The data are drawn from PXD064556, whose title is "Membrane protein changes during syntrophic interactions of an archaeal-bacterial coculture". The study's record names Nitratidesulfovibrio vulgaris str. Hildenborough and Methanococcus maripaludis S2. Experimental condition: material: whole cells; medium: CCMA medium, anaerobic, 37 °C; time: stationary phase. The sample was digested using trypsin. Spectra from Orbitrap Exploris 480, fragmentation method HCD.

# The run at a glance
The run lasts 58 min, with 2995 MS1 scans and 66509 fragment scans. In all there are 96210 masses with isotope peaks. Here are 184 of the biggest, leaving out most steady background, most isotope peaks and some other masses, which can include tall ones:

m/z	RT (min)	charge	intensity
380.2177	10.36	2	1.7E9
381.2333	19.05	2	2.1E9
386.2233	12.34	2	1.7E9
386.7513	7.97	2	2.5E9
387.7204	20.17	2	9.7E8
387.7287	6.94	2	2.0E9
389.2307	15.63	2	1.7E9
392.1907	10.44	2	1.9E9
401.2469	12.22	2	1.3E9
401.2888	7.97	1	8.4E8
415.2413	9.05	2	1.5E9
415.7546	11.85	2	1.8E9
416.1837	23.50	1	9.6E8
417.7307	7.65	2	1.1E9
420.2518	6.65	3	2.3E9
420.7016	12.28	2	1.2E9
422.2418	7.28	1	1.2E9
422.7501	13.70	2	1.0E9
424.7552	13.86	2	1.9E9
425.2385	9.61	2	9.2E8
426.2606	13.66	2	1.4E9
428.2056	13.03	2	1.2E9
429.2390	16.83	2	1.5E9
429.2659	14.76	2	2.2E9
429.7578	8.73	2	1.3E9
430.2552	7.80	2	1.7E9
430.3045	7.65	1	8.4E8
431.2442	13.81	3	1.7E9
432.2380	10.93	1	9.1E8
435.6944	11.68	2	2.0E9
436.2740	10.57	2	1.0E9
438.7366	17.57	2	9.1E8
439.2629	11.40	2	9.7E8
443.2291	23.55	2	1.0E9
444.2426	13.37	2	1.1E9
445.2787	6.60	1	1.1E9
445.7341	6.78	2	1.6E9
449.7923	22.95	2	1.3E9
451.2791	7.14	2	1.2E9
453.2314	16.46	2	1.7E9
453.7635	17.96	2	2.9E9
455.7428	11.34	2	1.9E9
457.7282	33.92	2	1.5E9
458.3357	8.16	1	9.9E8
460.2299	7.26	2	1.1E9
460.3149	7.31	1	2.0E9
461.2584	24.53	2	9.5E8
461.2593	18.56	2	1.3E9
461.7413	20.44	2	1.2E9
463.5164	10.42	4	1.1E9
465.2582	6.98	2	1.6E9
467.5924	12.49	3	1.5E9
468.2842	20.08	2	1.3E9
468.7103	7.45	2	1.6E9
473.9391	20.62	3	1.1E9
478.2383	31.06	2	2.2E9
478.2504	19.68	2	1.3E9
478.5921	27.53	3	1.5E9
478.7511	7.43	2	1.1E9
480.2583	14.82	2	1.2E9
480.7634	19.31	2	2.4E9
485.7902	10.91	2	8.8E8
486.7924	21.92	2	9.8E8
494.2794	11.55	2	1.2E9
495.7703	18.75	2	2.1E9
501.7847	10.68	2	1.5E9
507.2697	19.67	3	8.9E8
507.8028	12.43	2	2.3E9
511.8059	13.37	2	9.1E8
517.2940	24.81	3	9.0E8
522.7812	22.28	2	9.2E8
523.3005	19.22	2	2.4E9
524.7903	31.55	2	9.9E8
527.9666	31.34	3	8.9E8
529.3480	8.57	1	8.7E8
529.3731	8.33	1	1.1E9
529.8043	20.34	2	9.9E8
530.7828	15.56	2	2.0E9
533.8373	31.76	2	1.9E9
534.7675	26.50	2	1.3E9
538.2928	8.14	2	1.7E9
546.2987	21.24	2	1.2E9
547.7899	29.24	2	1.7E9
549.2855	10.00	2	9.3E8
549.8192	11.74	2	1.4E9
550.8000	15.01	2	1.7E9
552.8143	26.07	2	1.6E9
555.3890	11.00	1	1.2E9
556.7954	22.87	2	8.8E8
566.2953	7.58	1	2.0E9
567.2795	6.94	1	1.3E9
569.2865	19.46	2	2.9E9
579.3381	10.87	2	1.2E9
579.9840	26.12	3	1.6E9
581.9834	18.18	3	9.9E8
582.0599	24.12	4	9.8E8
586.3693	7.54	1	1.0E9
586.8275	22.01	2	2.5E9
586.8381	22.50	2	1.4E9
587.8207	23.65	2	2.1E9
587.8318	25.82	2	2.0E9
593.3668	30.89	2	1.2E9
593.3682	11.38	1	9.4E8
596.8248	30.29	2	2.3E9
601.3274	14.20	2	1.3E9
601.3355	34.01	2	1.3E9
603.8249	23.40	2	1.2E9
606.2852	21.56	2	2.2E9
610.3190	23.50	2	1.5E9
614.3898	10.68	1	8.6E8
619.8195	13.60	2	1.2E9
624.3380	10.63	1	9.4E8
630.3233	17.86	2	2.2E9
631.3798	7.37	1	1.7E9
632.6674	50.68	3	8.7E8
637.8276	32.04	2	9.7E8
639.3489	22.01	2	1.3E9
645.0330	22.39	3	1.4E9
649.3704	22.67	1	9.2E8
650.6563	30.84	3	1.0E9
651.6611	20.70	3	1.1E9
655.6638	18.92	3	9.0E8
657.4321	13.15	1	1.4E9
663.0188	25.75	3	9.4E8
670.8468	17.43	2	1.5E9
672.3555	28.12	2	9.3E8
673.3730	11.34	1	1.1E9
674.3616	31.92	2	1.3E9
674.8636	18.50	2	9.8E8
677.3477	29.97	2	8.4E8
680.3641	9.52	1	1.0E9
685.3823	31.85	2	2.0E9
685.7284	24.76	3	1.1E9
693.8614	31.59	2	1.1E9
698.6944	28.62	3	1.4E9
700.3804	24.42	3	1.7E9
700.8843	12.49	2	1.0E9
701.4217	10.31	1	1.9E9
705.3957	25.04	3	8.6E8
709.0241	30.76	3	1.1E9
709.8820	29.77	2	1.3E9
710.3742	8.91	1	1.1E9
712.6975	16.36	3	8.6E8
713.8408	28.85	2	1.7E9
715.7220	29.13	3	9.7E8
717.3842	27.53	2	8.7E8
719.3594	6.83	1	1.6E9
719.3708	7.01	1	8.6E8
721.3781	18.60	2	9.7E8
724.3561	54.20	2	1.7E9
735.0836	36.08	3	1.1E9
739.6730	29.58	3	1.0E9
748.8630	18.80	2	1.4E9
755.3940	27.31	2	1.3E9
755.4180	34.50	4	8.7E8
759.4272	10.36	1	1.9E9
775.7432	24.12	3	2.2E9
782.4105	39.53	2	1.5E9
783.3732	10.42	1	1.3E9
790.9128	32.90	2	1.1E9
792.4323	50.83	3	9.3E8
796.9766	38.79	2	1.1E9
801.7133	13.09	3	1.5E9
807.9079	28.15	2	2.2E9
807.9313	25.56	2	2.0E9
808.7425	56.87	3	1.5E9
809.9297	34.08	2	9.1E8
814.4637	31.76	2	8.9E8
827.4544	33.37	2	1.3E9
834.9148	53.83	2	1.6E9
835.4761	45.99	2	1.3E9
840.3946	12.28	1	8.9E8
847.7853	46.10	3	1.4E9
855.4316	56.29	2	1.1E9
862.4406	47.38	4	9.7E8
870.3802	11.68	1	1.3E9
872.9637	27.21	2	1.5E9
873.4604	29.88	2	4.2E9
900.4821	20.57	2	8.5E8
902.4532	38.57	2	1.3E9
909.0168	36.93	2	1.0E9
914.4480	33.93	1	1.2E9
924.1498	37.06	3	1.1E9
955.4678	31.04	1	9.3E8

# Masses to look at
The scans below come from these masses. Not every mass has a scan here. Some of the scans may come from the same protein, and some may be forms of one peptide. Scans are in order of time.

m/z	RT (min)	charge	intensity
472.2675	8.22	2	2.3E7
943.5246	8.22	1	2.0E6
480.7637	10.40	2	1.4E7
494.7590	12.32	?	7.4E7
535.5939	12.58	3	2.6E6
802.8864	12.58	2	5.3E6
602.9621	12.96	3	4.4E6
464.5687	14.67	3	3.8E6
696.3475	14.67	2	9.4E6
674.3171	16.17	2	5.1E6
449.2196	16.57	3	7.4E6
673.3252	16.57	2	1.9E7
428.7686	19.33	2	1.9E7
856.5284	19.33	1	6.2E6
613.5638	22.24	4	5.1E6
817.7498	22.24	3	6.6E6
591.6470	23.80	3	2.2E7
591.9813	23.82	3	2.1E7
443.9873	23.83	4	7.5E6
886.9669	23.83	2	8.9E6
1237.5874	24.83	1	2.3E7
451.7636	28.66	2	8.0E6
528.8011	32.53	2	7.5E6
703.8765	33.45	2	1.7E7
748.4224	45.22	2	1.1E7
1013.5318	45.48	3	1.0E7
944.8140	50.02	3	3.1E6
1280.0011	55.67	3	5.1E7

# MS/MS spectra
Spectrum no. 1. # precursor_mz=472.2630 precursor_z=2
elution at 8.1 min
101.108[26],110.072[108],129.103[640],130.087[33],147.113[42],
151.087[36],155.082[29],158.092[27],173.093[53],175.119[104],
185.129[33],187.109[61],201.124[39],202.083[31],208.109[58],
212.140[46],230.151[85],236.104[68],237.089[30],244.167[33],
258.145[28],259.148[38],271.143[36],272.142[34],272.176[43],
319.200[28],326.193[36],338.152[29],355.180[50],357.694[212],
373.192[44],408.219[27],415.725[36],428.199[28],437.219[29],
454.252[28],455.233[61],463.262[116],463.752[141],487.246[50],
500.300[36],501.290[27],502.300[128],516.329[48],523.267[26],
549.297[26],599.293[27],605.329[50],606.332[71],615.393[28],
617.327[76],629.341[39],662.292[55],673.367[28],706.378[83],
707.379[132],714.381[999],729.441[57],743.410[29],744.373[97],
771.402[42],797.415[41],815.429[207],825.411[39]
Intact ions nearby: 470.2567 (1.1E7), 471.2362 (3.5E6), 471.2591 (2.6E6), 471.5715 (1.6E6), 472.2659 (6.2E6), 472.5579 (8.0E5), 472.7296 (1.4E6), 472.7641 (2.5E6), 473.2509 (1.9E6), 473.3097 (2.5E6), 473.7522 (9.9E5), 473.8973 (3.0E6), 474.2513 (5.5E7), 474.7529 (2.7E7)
Sequences that fit: {"KTPDEVVR": "90%"}
From: 2-isopropylmalate synthase (leuA, Q726X5, Nitratidesulfovibrio vulgaris)
Annotated peaks: 175.119: y1 | 502.300: y4 | 617.327: y5 | 714.381: y6 | 357.694: y6 2+ | 815.429: y7 | 408.219: y7 2+ | 230.151: b2 | 158.092: y1-NH3 | 797.415: y7-H2O | 212.140: b2-H2O | 101.108: a1 | 463.262: precursor-H2O 2+ | 463.752: precursor-NH3 2+

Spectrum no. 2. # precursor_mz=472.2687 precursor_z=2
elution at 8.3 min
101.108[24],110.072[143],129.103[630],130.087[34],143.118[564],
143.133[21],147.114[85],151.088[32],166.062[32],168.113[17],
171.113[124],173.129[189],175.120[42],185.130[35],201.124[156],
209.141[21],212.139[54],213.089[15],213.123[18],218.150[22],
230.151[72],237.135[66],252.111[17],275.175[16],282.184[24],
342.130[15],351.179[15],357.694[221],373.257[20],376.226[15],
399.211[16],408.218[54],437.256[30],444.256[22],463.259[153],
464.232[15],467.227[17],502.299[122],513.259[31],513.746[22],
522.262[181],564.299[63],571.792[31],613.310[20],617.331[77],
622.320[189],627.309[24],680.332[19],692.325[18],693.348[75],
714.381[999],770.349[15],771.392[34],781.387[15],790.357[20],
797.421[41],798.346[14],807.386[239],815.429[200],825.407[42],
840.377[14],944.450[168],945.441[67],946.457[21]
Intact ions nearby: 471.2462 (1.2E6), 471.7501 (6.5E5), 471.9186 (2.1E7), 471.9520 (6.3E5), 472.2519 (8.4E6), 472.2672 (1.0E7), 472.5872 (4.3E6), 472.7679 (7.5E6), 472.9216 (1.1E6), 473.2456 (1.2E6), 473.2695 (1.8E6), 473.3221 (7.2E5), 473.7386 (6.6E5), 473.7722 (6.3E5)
The same precursor as scan 1 and at about the same time. Shared peaks include scan 1's b2, y1, y4, y5, y6, y6 2+, y7 and y7 2+.
Sequences that fit: {"KTPDEVVR": "99%"}
From: 2-isopropylmalate synthase (leuA, Q726X5, Nitratidesulfovibrio vulgaris)
Annotated peaks: 175.120: y1 | 373.257: y3 | 502.299: y4 | 617.331: y5 | 714.381: y6 | 357.694: y6 2+ | 815.429: y7 | 408.218: y7 2+ | 230.151: b2 | 797.421: y7-H2O | 399.211: y7-H2O 2+ | 212.139: b2-H2O | 213.123: b2-NH3 | 101.108: a1 | 463.259: precursor-H2O 2+ | 342.130: int PDE
Probably co-isolated: AVTVVHNETSTGAK (3+, m/z 471.92): 147.114: y1 | 171.113: b2 | 218.150: y2 | 564.299: y6 | 693.348: y7 | 807.386: y8 | 944.450: y9

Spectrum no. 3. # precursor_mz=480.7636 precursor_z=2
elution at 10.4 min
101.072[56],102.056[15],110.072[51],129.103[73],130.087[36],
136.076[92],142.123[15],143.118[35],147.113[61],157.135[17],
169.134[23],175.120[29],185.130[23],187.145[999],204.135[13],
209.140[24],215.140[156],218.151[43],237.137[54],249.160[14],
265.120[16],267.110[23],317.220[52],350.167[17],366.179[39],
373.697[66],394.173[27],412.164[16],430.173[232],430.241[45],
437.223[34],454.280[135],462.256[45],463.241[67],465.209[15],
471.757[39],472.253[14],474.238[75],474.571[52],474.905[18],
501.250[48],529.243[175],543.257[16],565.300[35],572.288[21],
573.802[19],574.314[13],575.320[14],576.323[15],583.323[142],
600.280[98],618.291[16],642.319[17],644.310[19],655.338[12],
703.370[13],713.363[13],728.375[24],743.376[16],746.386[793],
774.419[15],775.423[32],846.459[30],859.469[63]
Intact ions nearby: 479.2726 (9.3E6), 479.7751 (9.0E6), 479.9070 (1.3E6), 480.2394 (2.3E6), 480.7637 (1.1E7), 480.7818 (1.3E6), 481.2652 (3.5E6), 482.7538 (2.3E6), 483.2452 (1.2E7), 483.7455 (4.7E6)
Sequences that fit: {"TLYEHVAK": "99%"}
From: Exopolysaccharide biosynthesis protein, putative (DVU_0327, Q72F87, Nitratidesulfovibrio vulgaris)
Annotated peaks: 147.113: y1 | 218.151: y2 | 317.220: y3 | 454.280: y4 | 583.323: y5 | 746.386: y6 | 373.697: y6 2+ | 859.469: y7 | 430.241: y7 2+ | 215.140: b2 | 644.310: b5 | 743.376: b6 | 129.103: y1-H2O | 130.087: y1-NH3 | 728.375: y6-H2O | 187.145: a2 | 471.757: precursor-H2O 2+ | 472.253: precursor-NH3 2+ | 209.140: int HV-CO | 237.137: int HV | 267.110: int EH | 366.179: int EHV | 412.164: int YEH-H2O | 430.173: int YEH | 529.243: int YEHV | 543.257: int LYEH | 102.056: Imm-E | 110.072: Imm-H | 136.076: Imm-Y

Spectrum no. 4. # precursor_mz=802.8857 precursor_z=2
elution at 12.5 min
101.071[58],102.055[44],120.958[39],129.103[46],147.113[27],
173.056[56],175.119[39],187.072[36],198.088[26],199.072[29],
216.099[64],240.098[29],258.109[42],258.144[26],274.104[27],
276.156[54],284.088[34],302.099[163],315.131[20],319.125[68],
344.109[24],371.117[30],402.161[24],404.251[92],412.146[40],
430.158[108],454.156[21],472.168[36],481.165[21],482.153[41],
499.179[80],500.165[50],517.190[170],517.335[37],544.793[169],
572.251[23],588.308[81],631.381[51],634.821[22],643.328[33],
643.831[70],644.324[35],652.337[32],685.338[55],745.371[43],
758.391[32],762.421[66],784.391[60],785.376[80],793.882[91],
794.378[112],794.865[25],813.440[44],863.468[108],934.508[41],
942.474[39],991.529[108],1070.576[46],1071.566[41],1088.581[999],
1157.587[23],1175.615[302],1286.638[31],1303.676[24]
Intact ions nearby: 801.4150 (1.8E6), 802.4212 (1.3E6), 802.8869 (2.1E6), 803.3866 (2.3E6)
Sequences that fit: {"DGEQSPGATMNIKEK": "99%"}
From: 2-isopropylmalate synthase (leuA, Q726X5, Nitratidesulfovibrio vulgaris)
Annotated peaks: 147.113: y1 | 276.156: y2 | 404.251: y3 | 517.335: y4 | 631.381: y5 | 762.421: y6 | 863.468: y7 | 934.508: y8 | 991.529: y9 | 1088.581: y10 | 544.793: y10 2+ | 1175.615: y11 | 588.308: y11 2+ | 1303.676: y12 | 652.337: y12 2+ | 745.371: y14 2+ | 173.056: b2 | 302.099: b3 | 430.158: b4 | 517.190: b5 | 129.103: y1-H2O | 258.144: y2-H2O | 1070.576: y10-H2O | 1286.638: y12-NH3 | 643.328: y12-H2O 2+ | 643.831: y12-NH3 2+ | 284.088: b3-H2O | 412.146: b4-H2O | 499.179: b5-H2O | 500.165: b5-NH3 | 274.104: a3 | 402.161: a4 | 793.882: precursor-H2O 2+ | 794.378: precursor-NH3 2+ | 187.072: int GE | 198.088: int QS-H2O | 216.099: int QS | 240.098: int EQ-H2O | 258.109: int EQ | 315.131: int GEQ | 572.251: int PGATMN | 101.071: Imm-Q | 102.055: Imm-E

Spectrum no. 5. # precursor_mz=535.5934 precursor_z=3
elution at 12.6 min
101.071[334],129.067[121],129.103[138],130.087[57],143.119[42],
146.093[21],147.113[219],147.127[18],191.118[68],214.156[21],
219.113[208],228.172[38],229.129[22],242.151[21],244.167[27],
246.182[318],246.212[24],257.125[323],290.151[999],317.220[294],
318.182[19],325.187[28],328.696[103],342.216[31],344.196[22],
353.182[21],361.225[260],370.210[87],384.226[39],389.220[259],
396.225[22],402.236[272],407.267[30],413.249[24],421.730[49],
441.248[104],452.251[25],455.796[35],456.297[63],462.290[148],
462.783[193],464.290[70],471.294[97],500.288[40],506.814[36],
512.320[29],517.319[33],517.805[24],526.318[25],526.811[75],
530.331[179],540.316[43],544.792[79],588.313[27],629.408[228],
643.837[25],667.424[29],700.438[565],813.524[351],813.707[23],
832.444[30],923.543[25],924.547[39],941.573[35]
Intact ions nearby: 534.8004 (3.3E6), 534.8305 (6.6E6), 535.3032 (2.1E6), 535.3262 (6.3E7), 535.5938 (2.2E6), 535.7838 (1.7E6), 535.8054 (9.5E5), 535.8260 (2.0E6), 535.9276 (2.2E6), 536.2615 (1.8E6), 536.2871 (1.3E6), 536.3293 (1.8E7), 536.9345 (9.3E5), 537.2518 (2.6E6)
Same neutral mass as scan 4, at another charge and at about the same time. Recurring here: scan 4's y1, y10 2+ and y11 2+.
Sequences that fit: {"DGEQSPGATMNIKEK": "60%", "other": "40%"}
From: 2-isopropylmalate synthase (leuA, Q726X5, Nitratidesulfovibrio vulgaris), if the peptide is right
Annotated peaks: 147.113: y1 | 544.792: y10 2+ | 588.313: y11 2+ | 129.103: y1-H2O | 130.087: y1-NH3 | 101.071: Imm-Q

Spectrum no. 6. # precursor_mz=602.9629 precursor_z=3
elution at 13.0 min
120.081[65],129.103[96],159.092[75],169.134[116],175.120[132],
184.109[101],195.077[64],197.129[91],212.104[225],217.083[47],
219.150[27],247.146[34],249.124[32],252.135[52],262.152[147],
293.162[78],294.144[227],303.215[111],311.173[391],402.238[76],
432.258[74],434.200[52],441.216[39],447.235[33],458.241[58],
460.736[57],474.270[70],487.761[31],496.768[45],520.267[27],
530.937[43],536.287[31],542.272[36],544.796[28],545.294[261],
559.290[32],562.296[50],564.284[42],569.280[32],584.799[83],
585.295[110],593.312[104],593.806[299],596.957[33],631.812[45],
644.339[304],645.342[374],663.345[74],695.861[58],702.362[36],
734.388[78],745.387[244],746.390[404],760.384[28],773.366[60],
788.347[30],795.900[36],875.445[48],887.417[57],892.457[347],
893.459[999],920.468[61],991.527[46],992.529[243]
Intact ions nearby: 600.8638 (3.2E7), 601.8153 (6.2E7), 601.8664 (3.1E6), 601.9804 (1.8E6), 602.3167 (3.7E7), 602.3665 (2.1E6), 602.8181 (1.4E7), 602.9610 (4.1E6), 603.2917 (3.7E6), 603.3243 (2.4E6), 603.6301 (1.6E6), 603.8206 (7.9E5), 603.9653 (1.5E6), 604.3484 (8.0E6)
Sequences that fit: {"TDAEKDGAVWATKGDSR": "99%"}
From: Exopolysaccharide biosynthesis protein, putative (DVU_0327, Q72F87, Nitratidesulfovibrio vulgaris)
Annotated peaks: 175.120: y1 | 262.152: y2 | 434.200: y4 | 562.296: y5 | 663.345: y6 | 734.388: y7 | 920.468: y8 | 460.736: y8 2+ | 631.812: y12 2+ | 695.861: y13 2+ | 760.384: y14 2+ | 795.900: y15 2+ | 530.937: y15 3+ | 569.280: y16 3+ | 217.083: b2 | 788.347: b8 | 887.417: b9 | 773.366: b15 2+ | 596.957: precursor-H2O 3+ | 159.092: Imm-W
Probably co-isolated: NPVFTPDEKR (2+, m/z 601.82): 212.104: b2 | 303.215: y2 | 311.173: b3 | 432.258: y3 | 458.241: b4 | 559.290: b5 | 644.339: y5 | 745.387: y6 | 892.457: y7 | 991.527: y8

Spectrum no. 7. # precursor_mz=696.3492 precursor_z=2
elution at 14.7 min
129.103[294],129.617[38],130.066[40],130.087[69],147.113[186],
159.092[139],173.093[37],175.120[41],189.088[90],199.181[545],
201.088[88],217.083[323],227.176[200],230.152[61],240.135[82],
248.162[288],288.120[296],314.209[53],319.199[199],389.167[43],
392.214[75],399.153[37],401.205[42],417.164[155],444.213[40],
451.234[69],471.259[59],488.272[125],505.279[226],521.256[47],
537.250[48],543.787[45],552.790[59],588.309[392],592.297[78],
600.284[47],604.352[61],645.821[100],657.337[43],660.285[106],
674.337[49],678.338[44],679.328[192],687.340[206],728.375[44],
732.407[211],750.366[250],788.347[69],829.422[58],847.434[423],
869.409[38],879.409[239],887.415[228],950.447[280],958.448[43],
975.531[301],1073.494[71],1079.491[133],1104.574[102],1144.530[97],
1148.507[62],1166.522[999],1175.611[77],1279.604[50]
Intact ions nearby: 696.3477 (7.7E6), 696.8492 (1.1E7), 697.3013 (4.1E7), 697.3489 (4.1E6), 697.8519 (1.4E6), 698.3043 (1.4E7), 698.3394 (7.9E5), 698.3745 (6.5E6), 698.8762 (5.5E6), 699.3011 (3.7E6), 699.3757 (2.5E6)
Relative to scan 6, the neutral mass is about 415.18 Da lighter. Shared peaks include that scan's b2, b8 and b9. Shifted by that mass, divided by the ion's charge: scan 6's y5 to 147.113 (y1 here), y6 to 248.162 (y2 here), y7 to 319.199 (y3 here), y8 to 505.279 (y4 here), y13 2+ to 488.272 (y9 2+ here).
Sequences that fit: {"TDAEKDGAVWATK": "99%"}
From: Exopolysaccharide biosynthesis protein, putative (DVU_0327, Q72F87, Nitratidesulfovibrio vulgaris)
Annotated peaks: 147.113: y1 | 248.162: y2 | 319.199: y3 | 505.279: y4 | 604.352: y5 | 732.407: y7 | 847.434: y8 | 975.531: y9 | 488.272: y9 2+ | 1104.574: y10 | 552.790: y10 2+ | 1175.611: y11 | 588.309: y11 2+ | 645.821: y12 2+ | 217.083: b2 | 288.120: b3 | 417.164: b4 | 660.285: b6 | 788.347: b8 | 887.415: b9 | 444.213: b9 2+ | 1073.494: b10 | 537.250: b10 2+ | 1144.530: b11 | 129.103: y1-H2O | 130.087: y1-NH3 | 230.152: y2-H2O | 829.422: y8-H2O | 543.787: y10-H2O 2+ | 399.153: b4-H2O | 869.409: b9-H2O | 189.088: a2 | 389.167: a4 | 687.340: precursor-H2O 2+ | 173.093: int AT | 201.088: int AE | 159.092: Imm-W

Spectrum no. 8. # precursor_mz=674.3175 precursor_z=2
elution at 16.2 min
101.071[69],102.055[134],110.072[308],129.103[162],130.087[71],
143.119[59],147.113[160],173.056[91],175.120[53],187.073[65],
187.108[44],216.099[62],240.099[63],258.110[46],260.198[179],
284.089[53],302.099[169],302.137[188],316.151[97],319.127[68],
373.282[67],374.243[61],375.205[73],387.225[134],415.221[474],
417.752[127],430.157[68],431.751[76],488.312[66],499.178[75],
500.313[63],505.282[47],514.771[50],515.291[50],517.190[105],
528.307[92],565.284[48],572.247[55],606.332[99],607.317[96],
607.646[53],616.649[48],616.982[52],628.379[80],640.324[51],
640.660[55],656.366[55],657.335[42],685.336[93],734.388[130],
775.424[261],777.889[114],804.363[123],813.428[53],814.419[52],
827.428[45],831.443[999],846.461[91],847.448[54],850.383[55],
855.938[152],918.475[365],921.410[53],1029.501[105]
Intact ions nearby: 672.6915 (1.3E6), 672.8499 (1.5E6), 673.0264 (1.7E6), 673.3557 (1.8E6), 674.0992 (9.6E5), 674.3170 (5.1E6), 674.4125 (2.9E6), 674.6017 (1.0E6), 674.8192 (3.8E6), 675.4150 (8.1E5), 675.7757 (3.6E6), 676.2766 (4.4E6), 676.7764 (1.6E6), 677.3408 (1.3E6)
Against scan 4, this peptide measures about 257.14 Da lighter. The peaks in common include scan 4's b2, b3, b4, b5 and y1. Moved by the same mass: that scan's y4 to 260.198 (y2 here), y5 to 374.243 (y3 here), y6 to 505.282 (y4 here), y7 to 606.332 (y5 here), y9 to 734.388 (y7 here).
Sequences that fit: {"DGEQSPGATMNIK": "99%"}
From: 2-isopropylmalate synthase (leuA, Q726X5, Nitratidesulfovibrio vulgaris)
Annotated peaks: 147.113: y1 | 260.198: y2 | 374.243: y3 | 505.282: y4 | 606.332: y5 | 734.388: y7 | 831.443: y8 | 918.475: y9 | 173.056: b2 | 302.099: b3 | 430.157: b4 | 517.190: b5 | 129.103: y1-H2O | 130.087: y1-NH3 | 813.428: y8-H2O | 814.419: y8-NH3 | 1029.501: y10-NH3 | 514.771: y10-H2O 2+ | 284.089: b3-H2O | 499.178: b5-H2O | 187.073: int GE | 216.099: int QS | 240.099: int EQ-H2O | 258.110: int EQ | 101.071: Imm-Q | 102.055: Imm-E
Probably co-isolated: KRTEIPHANDTSFGVGHAPLSTTEK (4+, m/z 674.10): 565.284: y5 | 628.379: b5 | 775.424: y7 | 846.461: y8

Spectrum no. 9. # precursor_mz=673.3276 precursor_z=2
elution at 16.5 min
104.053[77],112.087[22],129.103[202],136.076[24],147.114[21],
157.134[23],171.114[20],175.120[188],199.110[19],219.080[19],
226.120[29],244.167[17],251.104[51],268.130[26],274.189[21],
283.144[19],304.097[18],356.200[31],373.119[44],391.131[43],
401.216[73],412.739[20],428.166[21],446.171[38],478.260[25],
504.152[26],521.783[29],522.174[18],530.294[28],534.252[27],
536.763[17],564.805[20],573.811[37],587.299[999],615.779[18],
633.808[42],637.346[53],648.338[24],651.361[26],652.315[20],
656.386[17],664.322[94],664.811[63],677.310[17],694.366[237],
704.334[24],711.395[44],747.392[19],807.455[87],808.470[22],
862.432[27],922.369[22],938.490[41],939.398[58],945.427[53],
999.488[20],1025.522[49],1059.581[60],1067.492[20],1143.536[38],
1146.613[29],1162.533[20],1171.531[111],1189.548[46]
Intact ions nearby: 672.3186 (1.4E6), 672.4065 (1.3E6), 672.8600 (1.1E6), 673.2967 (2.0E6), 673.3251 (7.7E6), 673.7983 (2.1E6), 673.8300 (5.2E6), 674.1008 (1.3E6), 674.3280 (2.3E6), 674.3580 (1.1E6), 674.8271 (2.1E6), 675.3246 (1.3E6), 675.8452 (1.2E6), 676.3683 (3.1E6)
Sequences that fit: {"GDMSMIGPRPER": "99%"}
From: Exopolysaccharide biosynthesis protein, putative (DVU_0327, Q72F87, Nitratidesulfovibrio vulgaris)
Annotated peaks: 175.120: y1 | 401.216: y3 | 711.395: y6 | 356.200: y6 2+ | 412.739: y7 2+ | 478.260: y8 2+ | 521.783: y9 2+ | 587.299: y10 2+ | 304.097: b3 | 391.131: b4 | 522.174: b5 | 945.427: b9 | 1171.531: b11 | 637.346: y5-NH3 | 694.366: y6-NH3 | 807.455: y7-NH3 | 938.490: y8-NH3 | 1025.522: y9-NH3 | 373.119: b4-H2O | 1143.536: a11 | 664.322: precursor-H2O 2+ | 664.811: precursor-NH3 2+ | 171.114: int IG | 219.080: int MS | 104.053: Imm-M | 112.087: Imm-R-NH3

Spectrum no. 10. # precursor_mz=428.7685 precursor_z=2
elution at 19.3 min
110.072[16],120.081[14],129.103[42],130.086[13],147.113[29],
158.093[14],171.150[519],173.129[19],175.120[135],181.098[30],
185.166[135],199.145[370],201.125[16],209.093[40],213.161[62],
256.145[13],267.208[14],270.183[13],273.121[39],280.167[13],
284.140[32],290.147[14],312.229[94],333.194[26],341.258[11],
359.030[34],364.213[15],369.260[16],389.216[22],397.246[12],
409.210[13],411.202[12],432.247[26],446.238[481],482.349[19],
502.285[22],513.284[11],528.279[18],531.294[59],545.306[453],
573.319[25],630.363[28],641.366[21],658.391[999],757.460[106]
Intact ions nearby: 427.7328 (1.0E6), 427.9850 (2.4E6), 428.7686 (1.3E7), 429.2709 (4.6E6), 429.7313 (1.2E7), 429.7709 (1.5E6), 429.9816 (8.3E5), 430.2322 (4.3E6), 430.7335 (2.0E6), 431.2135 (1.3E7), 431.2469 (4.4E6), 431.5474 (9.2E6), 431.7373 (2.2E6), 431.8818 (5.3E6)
Sequences that fit: {"VVLVGVDR": "99%"}
From: Exopolysaccharide biosynthesis protein, putative (DVU_0327, Q72F87, Nitratidesulfovibrio vulgaris)
Annotated peaks: 175.120: y1 | 290.147: y2 | 389.216: y3 | 446.238: y4 | 545.306: y5 | 658.391: y6 | 757.460: y7 | 199.145: b2 | 312.229: b3 | 158.093: y1-NH3 | 273.121: y2-NH3 | 528.279: y5-NH3 | 641.366: y6-NH3 | 171.150: a2 | 185.166: int VL-CO | 213.161: int VL | 270.183: int LVG

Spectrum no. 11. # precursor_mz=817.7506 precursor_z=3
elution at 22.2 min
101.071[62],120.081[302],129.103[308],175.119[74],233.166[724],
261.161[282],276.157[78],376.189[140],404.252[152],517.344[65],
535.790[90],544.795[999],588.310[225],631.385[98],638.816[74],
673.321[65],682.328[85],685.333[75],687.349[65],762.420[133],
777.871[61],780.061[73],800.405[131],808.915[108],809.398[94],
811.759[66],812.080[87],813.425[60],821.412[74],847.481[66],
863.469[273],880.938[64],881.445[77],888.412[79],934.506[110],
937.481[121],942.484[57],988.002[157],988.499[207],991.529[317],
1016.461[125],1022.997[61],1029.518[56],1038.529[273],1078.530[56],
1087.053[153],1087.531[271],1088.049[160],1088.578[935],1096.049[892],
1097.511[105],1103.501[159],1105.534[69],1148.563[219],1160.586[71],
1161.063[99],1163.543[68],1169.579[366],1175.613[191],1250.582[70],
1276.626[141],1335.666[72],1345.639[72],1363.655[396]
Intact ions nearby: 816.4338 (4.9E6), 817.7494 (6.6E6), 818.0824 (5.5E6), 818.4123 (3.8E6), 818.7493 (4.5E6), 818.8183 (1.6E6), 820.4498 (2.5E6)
Relative to scan 4, the neutral mass is about 846.47 Da heavier. Shared peaks include scan 4's y6, y7, y8, y9, y10, y10 2+, y11 and y11 2+. Moved by the same mass: scan 4's b3 to 1148.563 (b10 here), b4 to 1276.626 (b11 here), b5 to 1363.655 (b12 here).
Sequences that fit: {"IFDTTLRDGEQSPGATMNIKEK": "99%"}
From: 2-isopropylmalate synthase (leuA, Q726X5, Nitratidesulfovibrio vulgaris)
Annotated peaks: 276.157: y2 | 404.252: y3 | 631.385: y5 | 762.420: y6 | 863.469: y7 | 934.506: y8 | 991.529: y9 | 1088.578: y10 | 544.795: y10 2+ | 1175.613: y11 | 588.310: y11 2+ | 880.938: y16 2+ | 937.481: y17 2+ | 988.002: y18 2+ | 1038.529: y19 2+ | 1096.049: y20 2+ | 1169.579: y21 2+ | 261.161: b2 | 376.189: b3 | 1148.563: b10 | 1276.626: b11 | 638.816: b11 2+ | 1363.655: b12 | 682.328: b12 2+ | 129.103: y1-H2O | 535.790: y10-H2O 2+ | 1029.518: y19-H2O 2+ | 1087.531: y20-NH3 2+ | 1161.063: y21-NH3 2+ | 1345.639: b12-H2O | 673.321: b12-H2O 2+ | 233.166: a2 | 1335.666: a12 | 812.080: precursor-NH3 3+ | 101.071: Imm-Q | 120.081: Imm-F | 881.445: y16 2+ isotope | 988.499: y18 2+ isotope

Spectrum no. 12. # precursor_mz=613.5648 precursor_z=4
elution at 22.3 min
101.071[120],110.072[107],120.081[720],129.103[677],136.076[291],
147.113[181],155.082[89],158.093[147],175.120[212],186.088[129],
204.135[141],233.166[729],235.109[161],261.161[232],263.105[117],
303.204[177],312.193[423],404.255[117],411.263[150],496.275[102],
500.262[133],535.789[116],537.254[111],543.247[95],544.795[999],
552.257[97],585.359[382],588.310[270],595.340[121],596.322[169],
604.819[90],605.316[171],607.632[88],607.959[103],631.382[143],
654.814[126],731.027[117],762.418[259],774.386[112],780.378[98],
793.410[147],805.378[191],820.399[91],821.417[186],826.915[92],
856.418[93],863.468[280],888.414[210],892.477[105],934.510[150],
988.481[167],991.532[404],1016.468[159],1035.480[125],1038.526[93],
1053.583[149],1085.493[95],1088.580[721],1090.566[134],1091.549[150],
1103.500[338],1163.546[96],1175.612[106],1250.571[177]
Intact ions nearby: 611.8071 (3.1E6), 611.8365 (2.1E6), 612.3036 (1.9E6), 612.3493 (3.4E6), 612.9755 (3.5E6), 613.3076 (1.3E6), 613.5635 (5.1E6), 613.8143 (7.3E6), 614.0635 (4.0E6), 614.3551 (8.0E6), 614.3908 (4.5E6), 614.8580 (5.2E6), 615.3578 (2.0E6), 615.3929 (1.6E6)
Same neutral mass as scan 11, at another charge and at about the same time. Shared peaks include scan 11's y7, y8, y9, y10, y10 2+, y11, y11 2+ and y19 2+.
Sequences that fit: {"IFDTTLRDGEQSPGATMNIKEK": "99%"}
From: 2-isopropylmalate synthase (leuA, Q726X5, Nitratidesulfovibrio vulgaris)
Annotated peaks: 147.113: y1 | 404.255: y3 | 631.382: y5 | 762.418: y6 | 863.468: y7 | 934.510: y8 | 991.532: y9 | 1088.580: y10 | 544.795: y10 2+ | 1175.612: y11 | 588.310: y11 2+ | 1038.526: y19 2+ | 731.027: y20 3+ | 261.161: b2 | 129.103: y1-H2O | 535.789: y10-H2O 2+ | 233.166: a2 | 155.082: int PG | 235.109: int FD-CO | 263.105: int FD | 101.071: Imm-Q | 120.081: Imm-F

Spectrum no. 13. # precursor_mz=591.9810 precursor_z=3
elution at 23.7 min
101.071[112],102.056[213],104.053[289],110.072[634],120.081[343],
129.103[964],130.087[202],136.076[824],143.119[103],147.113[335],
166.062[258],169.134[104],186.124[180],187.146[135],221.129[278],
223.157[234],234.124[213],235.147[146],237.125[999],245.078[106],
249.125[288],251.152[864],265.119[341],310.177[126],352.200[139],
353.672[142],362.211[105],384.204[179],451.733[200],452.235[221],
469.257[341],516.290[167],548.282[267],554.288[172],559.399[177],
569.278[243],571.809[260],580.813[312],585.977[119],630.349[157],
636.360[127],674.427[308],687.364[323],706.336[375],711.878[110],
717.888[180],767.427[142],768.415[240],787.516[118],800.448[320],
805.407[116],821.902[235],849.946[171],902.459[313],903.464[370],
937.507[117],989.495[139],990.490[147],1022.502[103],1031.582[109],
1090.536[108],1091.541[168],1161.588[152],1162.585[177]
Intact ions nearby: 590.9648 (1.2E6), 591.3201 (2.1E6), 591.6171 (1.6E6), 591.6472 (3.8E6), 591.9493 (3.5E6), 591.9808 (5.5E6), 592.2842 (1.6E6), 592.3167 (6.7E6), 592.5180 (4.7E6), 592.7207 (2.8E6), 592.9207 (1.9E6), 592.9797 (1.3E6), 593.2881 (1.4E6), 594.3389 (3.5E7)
Sequences that fit: {"LHTFLATSPVHMQYK picked at isotope +1": "99%"}
From: 2-isopropylmalate synthase (leuA, Q726X5, Nitratidesulfovibrio vulgaris)
Annotated peaks: 147.113: y1 | 310.177: y2 | 569.278: y4 | 706.336: y5 | 353.672: y5 2+ | 805.407: y6 | 902.459: y7 | 451.733: y7 2+ | 989.495: y8 | 1090.536: y9 | 1161.588: y10 | 251.152: b2 | 352.200: b3 | 129.103: y1-H2O | 130.087: y1-NH3 | 821.902: y14-NH3 2+ | 223.157: a2 | 362.211: int TFL | 101.071: Imm-Q | 104.053: Imm-M | 110.072: Imm-H | 120.081: Imm-F | 136.076: Imm-Y | 452.235: y7 2+ isotope | 903.464: y7 isotope | 990.490: y8 isotope | 1091.541: y9 isotope | 1162.585: y10 isotope

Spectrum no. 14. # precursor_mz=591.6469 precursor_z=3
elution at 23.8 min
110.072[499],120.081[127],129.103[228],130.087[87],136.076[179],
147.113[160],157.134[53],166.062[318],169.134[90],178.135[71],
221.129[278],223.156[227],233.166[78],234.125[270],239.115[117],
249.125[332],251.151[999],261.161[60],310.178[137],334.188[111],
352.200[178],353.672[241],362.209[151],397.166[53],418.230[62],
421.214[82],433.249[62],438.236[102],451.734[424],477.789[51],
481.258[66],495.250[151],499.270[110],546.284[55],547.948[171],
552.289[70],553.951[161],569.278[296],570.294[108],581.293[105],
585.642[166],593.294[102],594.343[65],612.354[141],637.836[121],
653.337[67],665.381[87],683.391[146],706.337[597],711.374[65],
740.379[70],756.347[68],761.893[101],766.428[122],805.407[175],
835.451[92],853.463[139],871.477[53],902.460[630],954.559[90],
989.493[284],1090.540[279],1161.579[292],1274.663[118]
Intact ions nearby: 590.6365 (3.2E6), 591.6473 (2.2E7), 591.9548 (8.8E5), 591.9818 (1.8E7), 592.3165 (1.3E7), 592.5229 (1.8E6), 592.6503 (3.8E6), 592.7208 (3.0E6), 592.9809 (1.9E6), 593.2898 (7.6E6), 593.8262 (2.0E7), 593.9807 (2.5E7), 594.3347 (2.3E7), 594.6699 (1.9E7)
Sequences that fit: {"LHTFLATSPVHMQYK": "99%"}
From: 2-isopropylmalate synthase (leuA, Q726X5, Nitratidesulfovibrio vulgaris)
Annotated peaks: 147.113: y1 | 310.178: y2 | 438.236: y3 | 569.278: y4 | 706.337: y5 | 353.672: y5 2+ | 805.407: y6 | 902.460: y7 | 451.734: y7 2+ | 989.493: y8 | 495.250: y8 2+ | 1090.540: y9 | 1161.579: y10 | 581.293: y10 2+ | 1274.663: y11 | 637.836: y11 2+ | 711.374: y12 2+ | 761.893: y13 2+ | 553.951: y14 3+ | 251.151: b2 | 352.200: b3 | 499.270: b4 | 612.354: b5 | 683.391: b6 | 871.477: b8 | 129.103: y1-H2O | 130.087: y1-NH3 | 421.214: y3-NH3 | 334.188: b3-H2O | 481.258: b4-H2O | 594.343: b5-H2O | 665.381: b6-H2O | 766.428: b7-H2O | 853.463: b8-H2O | 223.156: a2 | 585.642: precursor-H2O 3+ | 221.129: int TF-CO | 233.166: int FL-CO | 239.115: int HT | 249.125: int TF | 261.161: int FL | 362.209: int TFL | 397.166: int HMQ | 433.249: int TFLA | 593.294: int PVHMQ | 110.072: Imm-H | 120.081: Imm-F | 136.076: Imm-Y

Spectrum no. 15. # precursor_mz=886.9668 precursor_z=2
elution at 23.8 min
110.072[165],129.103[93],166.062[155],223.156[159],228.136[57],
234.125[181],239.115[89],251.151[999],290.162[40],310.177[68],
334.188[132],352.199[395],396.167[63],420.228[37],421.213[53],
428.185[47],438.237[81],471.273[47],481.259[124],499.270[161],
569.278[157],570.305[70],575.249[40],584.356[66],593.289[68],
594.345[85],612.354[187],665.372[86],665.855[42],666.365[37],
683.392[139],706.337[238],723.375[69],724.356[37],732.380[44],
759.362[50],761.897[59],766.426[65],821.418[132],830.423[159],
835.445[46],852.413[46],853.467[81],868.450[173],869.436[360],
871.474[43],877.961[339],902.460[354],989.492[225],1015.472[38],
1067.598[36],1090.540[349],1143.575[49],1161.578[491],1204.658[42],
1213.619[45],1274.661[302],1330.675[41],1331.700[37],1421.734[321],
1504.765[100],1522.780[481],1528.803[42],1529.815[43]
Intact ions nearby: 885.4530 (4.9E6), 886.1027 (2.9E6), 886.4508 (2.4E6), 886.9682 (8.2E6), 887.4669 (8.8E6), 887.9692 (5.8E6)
Same neutral mass as scan 14, in a different charge state and at about the same time. Shared peaks include scan 14's y4, y5, y7, y8, y9, y10, y11 and y13 2+.
Sequences that fit: {"LHTFLATSPVHMQYK": "99%"}
From: 2-isopropylmalate synthase (leuA, Q726X5, Nitratidesulfovibrio vulgaris)
Annotated peaks: 310.177: y2 | 438.237: y3 | 569.278: y4 | 706.337: y5 | 902.460: y7 | 989.492: y8 | 1090.540: y9 | 1161.578: y10 | 1274.661: y11 | 1421.734: y12 | 1522.780: y13 | 761.897: y13 2+ | 830.423: y14 2+ | 251.151: b2 | 352.199: b3 | 499.270: b4 | 612.354: b5 | 683.392: b6 | 871.474: b8 | 1067.598: b10 | 1204.658: b11 | 732.380: b13 2+ | 129.103: y1-H2O | 420.228: y3-H2O | 421.213: y3-NH3 | 1143.575: y10-H2O | 1504.765: y13-H2O | 821.418: y14-H2O 2+ | 334.188: b3-H2O | 481.259: b4-H2O | 594.345: b5-H2O | 766.426: b7-H2O | 853.467: b8-H2O | 723.375: b13-H2O 2+ | 223.156: a2 | 471.273: a4 | 584.356: a5 | 877.961: precursor-H2O 2+ | 239.115: int HT | 593.289: int PVHMQ | 110.072: Imm-H

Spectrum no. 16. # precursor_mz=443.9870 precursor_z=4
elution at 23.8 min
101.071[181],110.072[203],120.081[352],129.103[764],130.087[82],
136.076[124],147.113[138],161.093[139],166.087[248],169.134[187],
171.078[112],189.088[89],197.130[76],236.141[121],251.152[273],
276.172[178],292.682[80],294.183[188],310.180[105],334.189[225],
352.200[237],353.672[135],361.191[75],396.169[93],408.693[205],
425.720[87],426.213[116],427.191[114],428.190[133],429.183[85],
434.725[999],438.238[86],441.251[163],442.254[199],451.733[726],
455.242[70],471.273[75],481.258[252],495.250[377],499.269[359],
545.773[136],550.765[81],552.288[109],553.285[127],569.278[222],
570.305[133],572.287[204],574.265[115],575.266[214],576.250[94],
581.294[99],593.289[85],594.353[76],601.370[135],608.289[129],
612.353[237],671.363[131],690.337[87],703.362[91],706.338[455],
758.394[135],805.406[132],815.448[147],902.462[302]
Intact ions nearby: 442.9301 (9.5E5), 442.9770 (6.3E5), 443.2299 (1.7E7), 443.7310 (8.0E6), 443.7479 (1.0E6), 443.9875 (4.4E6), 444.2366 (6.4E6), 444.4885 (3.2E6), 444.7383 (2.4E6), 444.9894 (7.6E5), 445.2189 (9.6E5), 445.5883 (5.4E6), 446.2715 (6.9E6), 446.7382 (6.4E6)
The same neutral mass as scan 14, at another charge and at about the same time. Shared peaks include scan 14's y4, y5, y5 2+, y6, y7, y7 2+, y8 2+ and y10 2+.
Sequences that fit: {"LHTFLATSPVHMQYK": "99%"}
From: 2-isopropylmalate synthase (leuA, Q726X5, Nitratidesulfovibrio vulgaris)
Annotated peaks: 147.113: y1 | 310.180: y2 | 438.238: y3 | 569.278: y4 | 706.338: y5 | 353.672: y5 2+ | 805.406: y6 | 902.462: y7 | 451.733: y7 2+ | 495.250: y8 2+ | 545.773: y9 2+ | 581.294: y10 2+ | 251.152: b2 | 352.200: b3 | 499.269: b4 | 612.353: b5 | 129.103: y1-H2O | 130.087: y1-NH3 | 572.287: y10-H2O 2+ | 334.189: b3-H2O | 481.258: b4-H2O | 471.273: a4 | 161.093: int TS-CO | 169.134: int PV-CO | 171.078: int TS-H2O | 189.088: int TS | 197.130: int PV | 593.289: int PVHMQ | 101.071: Imm-Q | 110.072: Imm-H | 120.081: Imm-F | 136.076: Imm-Y

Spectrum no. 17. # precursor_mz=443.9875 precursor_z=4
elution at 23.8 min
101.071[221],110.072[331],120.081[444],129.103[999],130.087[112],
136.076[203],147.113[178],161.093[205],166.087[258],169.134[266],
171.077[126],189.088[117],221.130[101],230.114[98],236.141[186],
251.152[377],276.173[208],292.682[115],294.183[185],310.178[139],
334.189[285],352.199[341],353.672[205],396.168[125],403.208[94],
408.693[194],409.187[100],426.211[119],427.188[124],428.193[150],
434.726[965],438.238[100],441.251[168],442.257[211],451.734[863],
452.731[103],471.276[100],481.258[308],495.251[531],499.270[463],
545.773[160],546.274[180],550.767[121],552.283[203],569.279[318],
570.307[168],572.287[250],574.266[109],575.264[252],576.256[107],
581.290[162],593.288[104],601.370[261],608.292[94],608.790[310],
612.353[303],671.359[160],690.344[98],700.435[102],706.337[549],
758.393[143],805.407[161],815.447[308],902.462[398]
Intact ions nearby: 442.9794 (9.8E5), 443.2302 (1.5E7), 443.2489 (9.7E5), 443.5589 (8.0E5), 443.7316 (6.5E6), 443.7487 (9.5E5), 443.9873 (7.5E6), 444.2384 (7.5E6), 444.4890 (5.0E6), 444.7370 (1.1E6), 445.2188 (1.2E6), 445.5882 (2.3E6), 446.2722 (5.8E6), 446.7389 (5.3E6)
The same neutral mass as scan 15, in a different charge state and at about the same time. Recurring here: that scan's b3, b4, b5, y2, y3, y4, y5 and y7.
Sequences that fit: {"LHTFLATSPVHMQYK": "99%"}
From: 2-isopropylmalate synthase (leuA, Q726X5, Nitratidesulfovibrio vulgaris)
Annotated peaks: 147.113: y1 | 310.178: y2 | 438.238: y3 | 569.279: y4 | 706.337: y5 | 353.672: y5 2+ | 805.407: y6 | 403.208: y6 2+ | 902.462: y7 | 451.734: y7 2+ | 495.251: y8 2+ | 545.773: y9 2+ | 581.290: y10 2+ | 251.152: b2 | 352.199: b3 | 499.270: b4 | 612.353: b5 | 129.103: y1-H2O | 130.087: y1-NH3 | 572.287: y10-H2O 2+ | 334.189: b3-H2O | 481.258: b4-H2O | 471.276: a4 | 161.093: int TS-CO | 171.077: int TS-H2O | 189.088: int TS | 593.288: int PVHMQ | 101.071: Imm-Q | 110.072: Imm-H | 120.081: Imm-F | 136.076: Imm-Y | 546.274: y9 2+ isotope

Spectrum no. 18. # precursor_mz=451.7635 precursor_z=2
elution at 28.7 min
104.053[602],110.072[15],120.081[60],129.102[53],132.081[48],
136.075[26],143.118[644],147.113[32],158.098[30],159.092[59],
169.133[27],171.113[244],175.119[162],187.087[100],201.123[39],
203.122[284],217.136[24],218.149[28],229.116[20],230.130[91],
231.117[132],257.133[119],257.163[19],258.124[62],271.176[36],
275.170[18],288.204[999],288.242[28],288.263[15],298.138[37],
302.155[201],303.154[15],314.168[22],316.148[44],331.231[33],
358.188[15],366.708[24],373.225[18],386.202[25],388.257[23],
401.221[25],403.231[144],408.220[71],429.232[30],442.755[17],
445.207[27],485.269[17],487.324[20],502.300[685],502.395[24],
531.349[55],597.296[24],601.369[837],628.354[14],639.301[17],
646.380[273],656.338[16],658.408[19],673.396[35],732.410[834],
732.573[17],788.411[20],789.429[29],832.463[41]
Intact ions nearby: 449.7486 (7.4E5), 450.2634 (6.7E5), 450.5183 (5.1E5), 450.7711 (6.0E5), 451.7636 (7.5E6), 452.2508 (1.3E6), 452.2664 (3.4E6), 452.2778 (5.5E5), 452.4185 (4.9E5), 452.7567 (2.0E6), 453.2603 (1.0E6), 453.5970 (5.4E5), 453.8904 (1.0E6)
Sequences that fit: {"GLMVVDIR": "99%"}
From: Exopolysaccharide biosynthesis protein, putative (DVU_0327, Q72F87, Nitratidesulfovibrio vulgaris)
Annotated peaks: 175.119: y1 | 288.204: y2 | 403.231: y3 | 502.300: y4 | 601.369: y5 | 732.410: y6 | 366.708: y6 2+ | 171.113: b2 | 302.155: b3 | 401.221: b4 | 271.176: y2-NH3 | 386.202: y3-NH3 | 485.269: y4-NH3 | 143.118: a2 | 442.755: precursor-H2O 2+ | 203.122: int MV-CO | 231.117: int MV | 104.053: Imm-M

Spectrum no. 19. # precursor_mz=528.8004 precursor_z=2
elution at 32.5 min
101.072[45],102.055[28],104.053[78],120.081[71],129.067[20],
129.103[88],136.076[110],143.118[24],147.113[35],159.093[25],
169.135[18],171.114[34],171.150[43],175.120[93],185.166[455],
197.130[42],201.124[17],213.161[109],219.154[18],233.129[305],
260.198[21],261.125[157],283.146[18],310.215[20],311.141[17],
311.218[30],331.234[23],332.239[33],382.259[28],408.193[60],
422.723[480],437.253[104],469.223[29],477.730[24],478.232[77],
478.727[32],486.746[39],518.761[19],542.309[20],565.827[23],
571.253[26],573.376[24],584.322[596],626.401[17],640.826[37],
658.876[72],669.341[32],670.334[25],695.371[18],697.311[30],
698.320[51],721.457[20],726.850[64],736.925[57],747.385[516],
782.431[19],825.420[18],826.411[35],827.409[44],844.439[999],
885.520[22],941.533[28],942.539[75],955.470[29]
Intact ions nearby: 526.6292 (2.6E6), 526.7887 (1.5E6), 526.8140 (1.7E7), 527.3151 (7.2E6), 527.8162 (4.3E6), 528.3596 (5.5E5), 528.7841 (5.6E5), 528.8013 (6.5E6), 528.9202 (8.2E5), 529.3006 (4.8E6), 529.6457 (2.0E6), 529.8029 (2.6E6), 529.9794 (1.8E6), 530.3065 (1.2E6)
Sequences that fit: {"VIPYFYVR": "99%"}
From: Exopolysaccharide biosynthesis protein, putative (DVU_0327, Q72F87, Nitratidesulfovibrio vulgaris)
Annotated peaks: 175.120: y1 | 437.253: y3 | 584.322: y4 | 747.385: y5 | 844.439: y6 | 422.723: y6 2+ | 213.161: b2 | 310.215: b3 | 827.409: y6-NH3 | 185.166: a2 | 233.129: int PY-CO | 261.125: int PY | 283.146: int YF-CO | 311.141: int YF | 408.193: int PYF | 120.081: Imm-F | 136.076: Imm-Y

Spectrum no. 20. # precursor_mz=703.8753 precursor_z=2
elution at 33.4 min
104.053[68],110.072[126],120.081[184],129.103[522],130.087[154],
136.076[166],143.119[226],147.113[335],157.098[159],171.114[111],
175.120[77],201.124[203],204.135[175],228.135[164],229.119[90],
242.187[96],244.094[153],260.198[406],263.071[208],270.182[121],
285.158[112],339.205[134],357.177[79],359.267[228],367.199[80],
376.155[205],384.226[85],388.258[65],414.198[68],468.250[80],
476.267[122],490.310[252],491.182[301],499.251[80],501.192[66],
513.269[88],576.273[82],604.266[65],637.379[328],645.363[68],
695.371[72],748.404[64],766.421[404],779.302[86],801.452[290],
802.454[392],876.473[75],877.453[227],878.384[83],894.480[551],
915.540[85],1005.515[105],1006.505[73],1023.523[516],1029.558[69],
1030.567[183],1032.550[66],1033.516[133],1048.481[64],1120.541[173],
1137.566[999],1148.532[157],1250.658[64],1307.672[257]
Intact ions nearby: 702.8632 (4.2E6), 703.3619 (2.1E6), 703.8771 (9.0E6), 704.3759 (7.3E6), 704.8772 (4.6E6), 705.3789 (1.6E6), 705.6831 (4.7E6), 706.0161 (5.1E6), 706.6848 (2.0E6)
Sequences that fit: {"VGINEQEFMVLK": "99%"}
From: Exopolysaccharide biosynthesis protein, putative (DVU_0327, Q72F87, Nitratidesulfovibrio vulgaris)
Annotated peaks: 147.113: y1 | 260.198: y2 | 359.267: y3 | 490.310: y4 | 637.379: y5 | 766.421: y6 | 894.480: y7 | 1023.523: y8 | 1137.566: y9 | 1250.658: y10 | 1307.672: y11 | 157.098: b2 | 270.182: b3 | 384.226: b4 | 513.269: b5 | 1048.481: b9 | 130.087: y1-NH3 | 748.404: y6-H2O | 876.473: y7-H2O | 877.453: y7-NH3 | 1005.515: y8-H2O | 1006.505: y8-NH3 | 1120.541: y9-NH3 | 367.199: b4-NH3 | 129.103: a2 | 242.187: a3 | 143.119: int GI-CO | 171.114: int GI | 228.135: int IN | 244.094: int NE | 285.158: int GIN | 357.177: int INE | 414.198: int GINE | 501.192: int NEQE | 104.053: Imm-M | 120.081: Imm-F
Probably co-isolated: DLM[Oxidation]DIVGGAEALKG (2+, m/z 702.86): 204.135: y2 | 229.119: b2 | 376.155: b3 | 388.258: y4 | 491.182: b4 | 604.266: b5 | 645.363: y7 | 801.452: y9 | 1029.558: y11

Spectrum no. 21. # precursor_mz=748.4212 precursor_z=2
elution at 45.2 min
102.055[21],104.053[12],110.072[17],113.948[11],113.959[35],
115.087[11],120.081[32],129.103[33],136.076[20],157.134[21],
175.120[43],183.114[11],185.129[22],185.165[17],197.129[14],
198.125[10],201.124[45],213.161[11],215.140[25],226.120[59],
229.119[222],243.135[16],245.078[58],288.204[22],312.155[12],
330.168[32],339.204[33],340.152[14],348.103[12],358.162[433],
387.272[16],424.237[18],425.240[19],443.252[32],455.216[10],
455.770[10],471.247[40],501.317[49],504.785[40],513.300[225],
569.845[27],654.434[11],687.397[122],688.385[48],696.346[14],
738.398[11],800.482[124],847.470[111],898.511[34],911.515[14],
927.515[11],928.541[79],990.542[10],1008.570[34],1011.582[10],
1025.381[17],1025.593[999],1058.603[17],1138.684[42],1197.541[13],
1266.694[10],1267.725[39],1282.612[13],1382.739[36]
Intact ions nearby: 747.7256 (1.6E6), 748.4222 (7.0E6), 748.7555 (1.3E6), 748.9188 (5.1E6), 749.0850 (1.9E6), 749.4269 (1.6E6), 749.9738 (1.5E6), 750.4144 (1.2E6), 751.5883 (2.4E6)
Sequences that fit: {"IDELPQLWNVLR": "75%", "LDELPQLWNVLR": "25%"}
Leucine and isoleucine cannot be told apart here.
From: Exopolysaccharide biosynthesis protein, putative (DVU_0327, Q72F87, Nitratidesulfovibrio vulgaris)
Annotated peaks under the best match: 175.120: y1 | 288.204: y2 | 387.272: y3 | 501.317: y4 | 687.397: y5 | 800.482: y6 | 928.541: y7 | 1025.593: y8 | 513.300: y8 2+ | 1138.684: y9 | 569.845: y9 2+ | 1267.725: y10 | 1382.739: y11 | 229.119: b2 | 358.162: b3 | 471.247: b4 | 911.515: y7-NH3 | 1008.570: y8-NH3 | 504.785: y8-NH3 2+ | 340.152: b3-H2O | 201.124: a2 | 330.168: a3 | 443.252: a4 | 185.165: int VL-CO | 198.125: int PQ-CO | 213.161: int VL | 215.140: int EL-CO | 226.120: int PQ | 243.135: int EL | 245.078: int DE | 339.204: int LPQ | 455.216: int DELP | 738.398: int PQLWNV | 102.055: Imm-E

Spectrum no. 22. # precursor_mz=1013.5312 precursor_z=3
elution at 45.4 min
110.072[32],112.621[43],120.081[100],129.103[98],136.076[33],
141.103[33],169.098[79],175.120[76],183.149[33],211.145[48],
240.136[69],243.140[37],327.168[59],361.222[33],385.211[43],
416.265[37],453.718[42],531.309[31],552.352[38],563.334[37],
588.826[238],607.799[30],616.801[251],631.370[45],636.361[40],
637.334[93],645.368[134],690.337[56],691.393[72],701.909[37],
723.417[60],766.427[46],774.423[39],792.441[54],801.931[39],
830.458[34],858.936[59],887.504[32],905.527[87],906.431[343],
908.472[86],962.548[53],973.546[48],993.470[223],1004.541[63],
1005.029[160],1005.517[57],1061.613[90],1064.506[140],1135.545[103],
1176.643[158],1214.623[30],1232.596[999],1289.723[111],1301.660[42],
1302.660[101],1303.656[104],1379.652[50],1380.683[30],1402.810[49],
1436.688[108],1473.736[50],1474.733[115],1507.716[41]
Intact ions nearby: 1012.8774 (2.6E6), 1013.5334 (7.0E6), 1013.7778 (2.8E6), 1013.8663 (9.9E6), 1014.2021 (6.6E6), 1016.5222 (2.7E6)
Sequences that fit: {"LAHQLQTLGVDIIEAGFPAASPGDFESVR": "99%"}
From: 2-isopropylmalate synthase (leuA, Q726X5, Nitratidesulfovibrio vulgaris)
Annotated peaks: 175.120: y1 | 361.222: y3 | 637.334: y5 | 906.431: y8 | 453.718: y8 2+ | 993.470: y9 | 1064.506: y10 | 1135.545: y11 | 1232.596: y12 | 616.801: y12 2+ | 1379.652: y13 | 690.337: y13 2+ | 1436.688: y14 | 1507.716: y15 | 563.334: b5 | 691.393: b6 | 792.441: b7 | 905.527: b8 | 962.548: b9 | 1061.613: b10 | 531.309: b10 2+ | 1176.643: b11 | 588.826: b11 2+ | 1289.723: b12 | 645.368: b12 2+ | 1402.810: b13 | 701.909: b13 2+ | 766.427: b14 2+ | 830.458: b16 2+ | 607.799: y12-H2O 2+ | 774.423: b7-H2O | 636.361: b12-H2O 2+ | 141.103: int PA-CO | 169.098: int PA | 240.136: int PAA | 327.168: int PAAS | 385.211: int LGVD | 110.072: Imm-H | 120.081: Imm-F

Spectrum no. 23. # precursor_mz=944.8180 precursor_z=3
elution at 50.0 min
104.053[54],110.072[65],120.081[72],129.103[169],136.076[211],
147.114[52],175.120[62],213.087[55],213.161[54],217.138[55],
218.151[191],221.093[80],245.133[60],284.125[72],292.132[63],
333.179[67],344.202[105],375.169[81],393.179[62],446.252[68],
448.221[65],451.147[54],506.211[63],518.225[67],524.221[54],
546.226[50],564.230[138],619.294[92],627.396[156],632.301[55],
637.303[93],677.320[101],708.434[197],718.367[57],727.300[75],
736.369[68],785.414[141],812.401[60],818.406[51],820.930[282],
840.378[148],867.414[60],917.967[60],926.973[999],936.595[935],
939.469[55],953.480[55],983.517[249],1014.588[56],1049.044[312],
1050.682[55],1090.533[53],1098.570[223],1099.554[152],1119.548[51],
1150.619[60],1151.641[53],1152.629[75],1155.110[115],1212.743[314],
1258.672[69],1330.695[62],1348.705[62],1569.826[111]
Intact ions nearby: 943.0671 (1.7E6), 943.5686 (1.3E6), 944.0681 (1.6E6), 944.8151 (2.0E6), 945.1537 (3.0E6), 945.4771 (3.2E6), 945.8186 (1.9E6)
Sequences that fit: {"YGATMLVMLPDAPVDEDIARDLLDAK": "99%"}
From: Exopolysaccharide biosynthesis protein, putative (DVU_0327, Q72F87, Nitratidesulfovibrio vulgaris)
Annotated peaks: 147.114: y1 | 218.151: y2 | 333.179: y3 | 1258.672: y11 | 1569.826: y14 | 785.414: y14 2+ | 820.930: y15 2+ | 926.973: y17 2+ | 983.517: y18 2+ | 1049.044: y19 2+ | 1098.570: y20 2+ | 1155.110: y21 2+ | 221.093: b2 | 292.132: b3 | 393.179: b4 | 524.221: b5 | 637.303: b6 | 736.369: b7 | 867.414: b8 | 129.103: y1-H2O | 917.967: y17-H2O 2+ | 375.169: b4-H2O | 506.211: b5-H2O | 619.294: b6-H2O | 718.367: b7-H2O | 213.087: int PD | 213.161: int LV | 217.138: int ML-CO | 245.133: int ML | 284.125: int PDA | 344.202: int MLV | 104.053: Imm-M | 136.076: Imm-Y

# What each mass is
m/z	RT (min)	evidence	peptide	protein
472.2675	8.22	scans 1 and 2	KTPDEVVR	leuA
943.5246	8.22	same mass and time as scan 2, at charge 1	KTPDEVVR	leuA
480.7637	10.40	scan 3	TLYEHVAK	Exopolysaccharide biosynthesis protein, putative (Q72F87)
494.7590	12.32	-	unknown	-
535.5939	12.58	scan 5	DGEQSPGATMNIKEK (uncertain)	leuA, if the peptide is right
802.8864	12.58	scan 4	DGEQSPGATMNIKEK	leuA
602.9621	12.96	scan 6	TDAEKDGAVWATKGDSR	Exopolysaccharide biosynthesis protein, putative (Q72F87)
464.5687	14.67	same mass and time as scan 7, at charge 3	TDAEKDGAVWATK	Exopolysaccharide biosynthesis protein, putative (Q72F87)
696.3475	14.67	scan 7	TDAEKDGAVWATK	Exopolysaccharide biosynthesis protein, putative (Q72F87)
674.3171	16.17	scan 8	DGEQSPGATMNIK	leuA
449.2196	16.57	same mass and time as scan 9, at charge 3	GDMSMIGPRPER	Exopolysaccharide biosynthesis protein, putative (Q72F87)
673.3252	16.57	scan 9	GDMSMIGPRPER	Exopolysaccharide biosynthesis protein, putative (Q72F87)
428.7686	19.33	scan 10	VVLVGVDR	Exopolysaccharide biosynthesis protein, putative (Q72F87)
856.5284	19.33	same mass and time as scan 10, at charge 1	VVLVGVDR	Exopolysaccharide biosynthesis protein, putative (Q72F87)
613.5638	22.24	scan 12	IFDTTLRDGEQSPGATMNIKEK	leuA
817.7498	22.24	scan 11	IFDTTLRDGEQSPGATMNIKEK	leuA
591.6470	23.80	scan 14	LHTFLATSPVHMQYK	leuA
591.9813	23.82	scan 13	LHTFLATSPVHMQYK picked at isotope +1	leuA
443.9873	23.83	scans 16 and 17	LHTFLATSPVHMQYK	leuA
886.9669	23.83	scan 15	LHTFLATSPVHMQYK	leuA
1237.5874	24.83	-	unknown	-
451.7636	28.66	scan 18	GLMVVDIR	Exopolysaccharide biosynthesis protein, putative (Q72F87)
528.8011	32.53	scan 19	VIPYFYVR	Exopolysaccharide biosynthesis protein, putative (Q72F87)
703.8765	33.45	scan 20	VGINEQEFMVLK	Exopolysaccharide biosynthesis protein, putative (Q72F87)
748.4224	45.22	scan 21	IDELPQLWNVLR (I or L uncertain)	Exopolysaccharide biosynthesis protein, putative (Q72F87)
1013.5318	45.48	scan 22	LAHQLQTLGVDIIEAGFPAASPGDFESVR	leuA
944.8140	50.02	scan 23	YGATMLVMLPDAPVDEDIARDLLDAK	Exopolysaccharide biosynthesis protein, putative (Q72F87)
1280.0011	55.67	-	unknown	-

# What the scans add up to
- Scans 1, 2, 4, 8, 11, 12, 13, 14, 15, 16, 17 and 22: 6 peptides of 2-isopropylmalate synthase (leuA, Q726X5, Nitratidesulfovibrio vulgaris). These scans cover residues 7-28, 31-59, 96-110 and 113-120 of its 509 residues. Scan 5 may belong here too.
- Scans 3, 6, 7, 9, 10, 18, 19, 20, 21 and 23: 10 peptides of Exopolysaccharide biosynthesis protein, putative (DVU_0327, Q72F87, Nitratidesulfovibrio vulgaris). These scans cover residues 106-113, 160-185, 188-203, 274-285, 291-307, 320-343 and 353-360 of its 421 residues.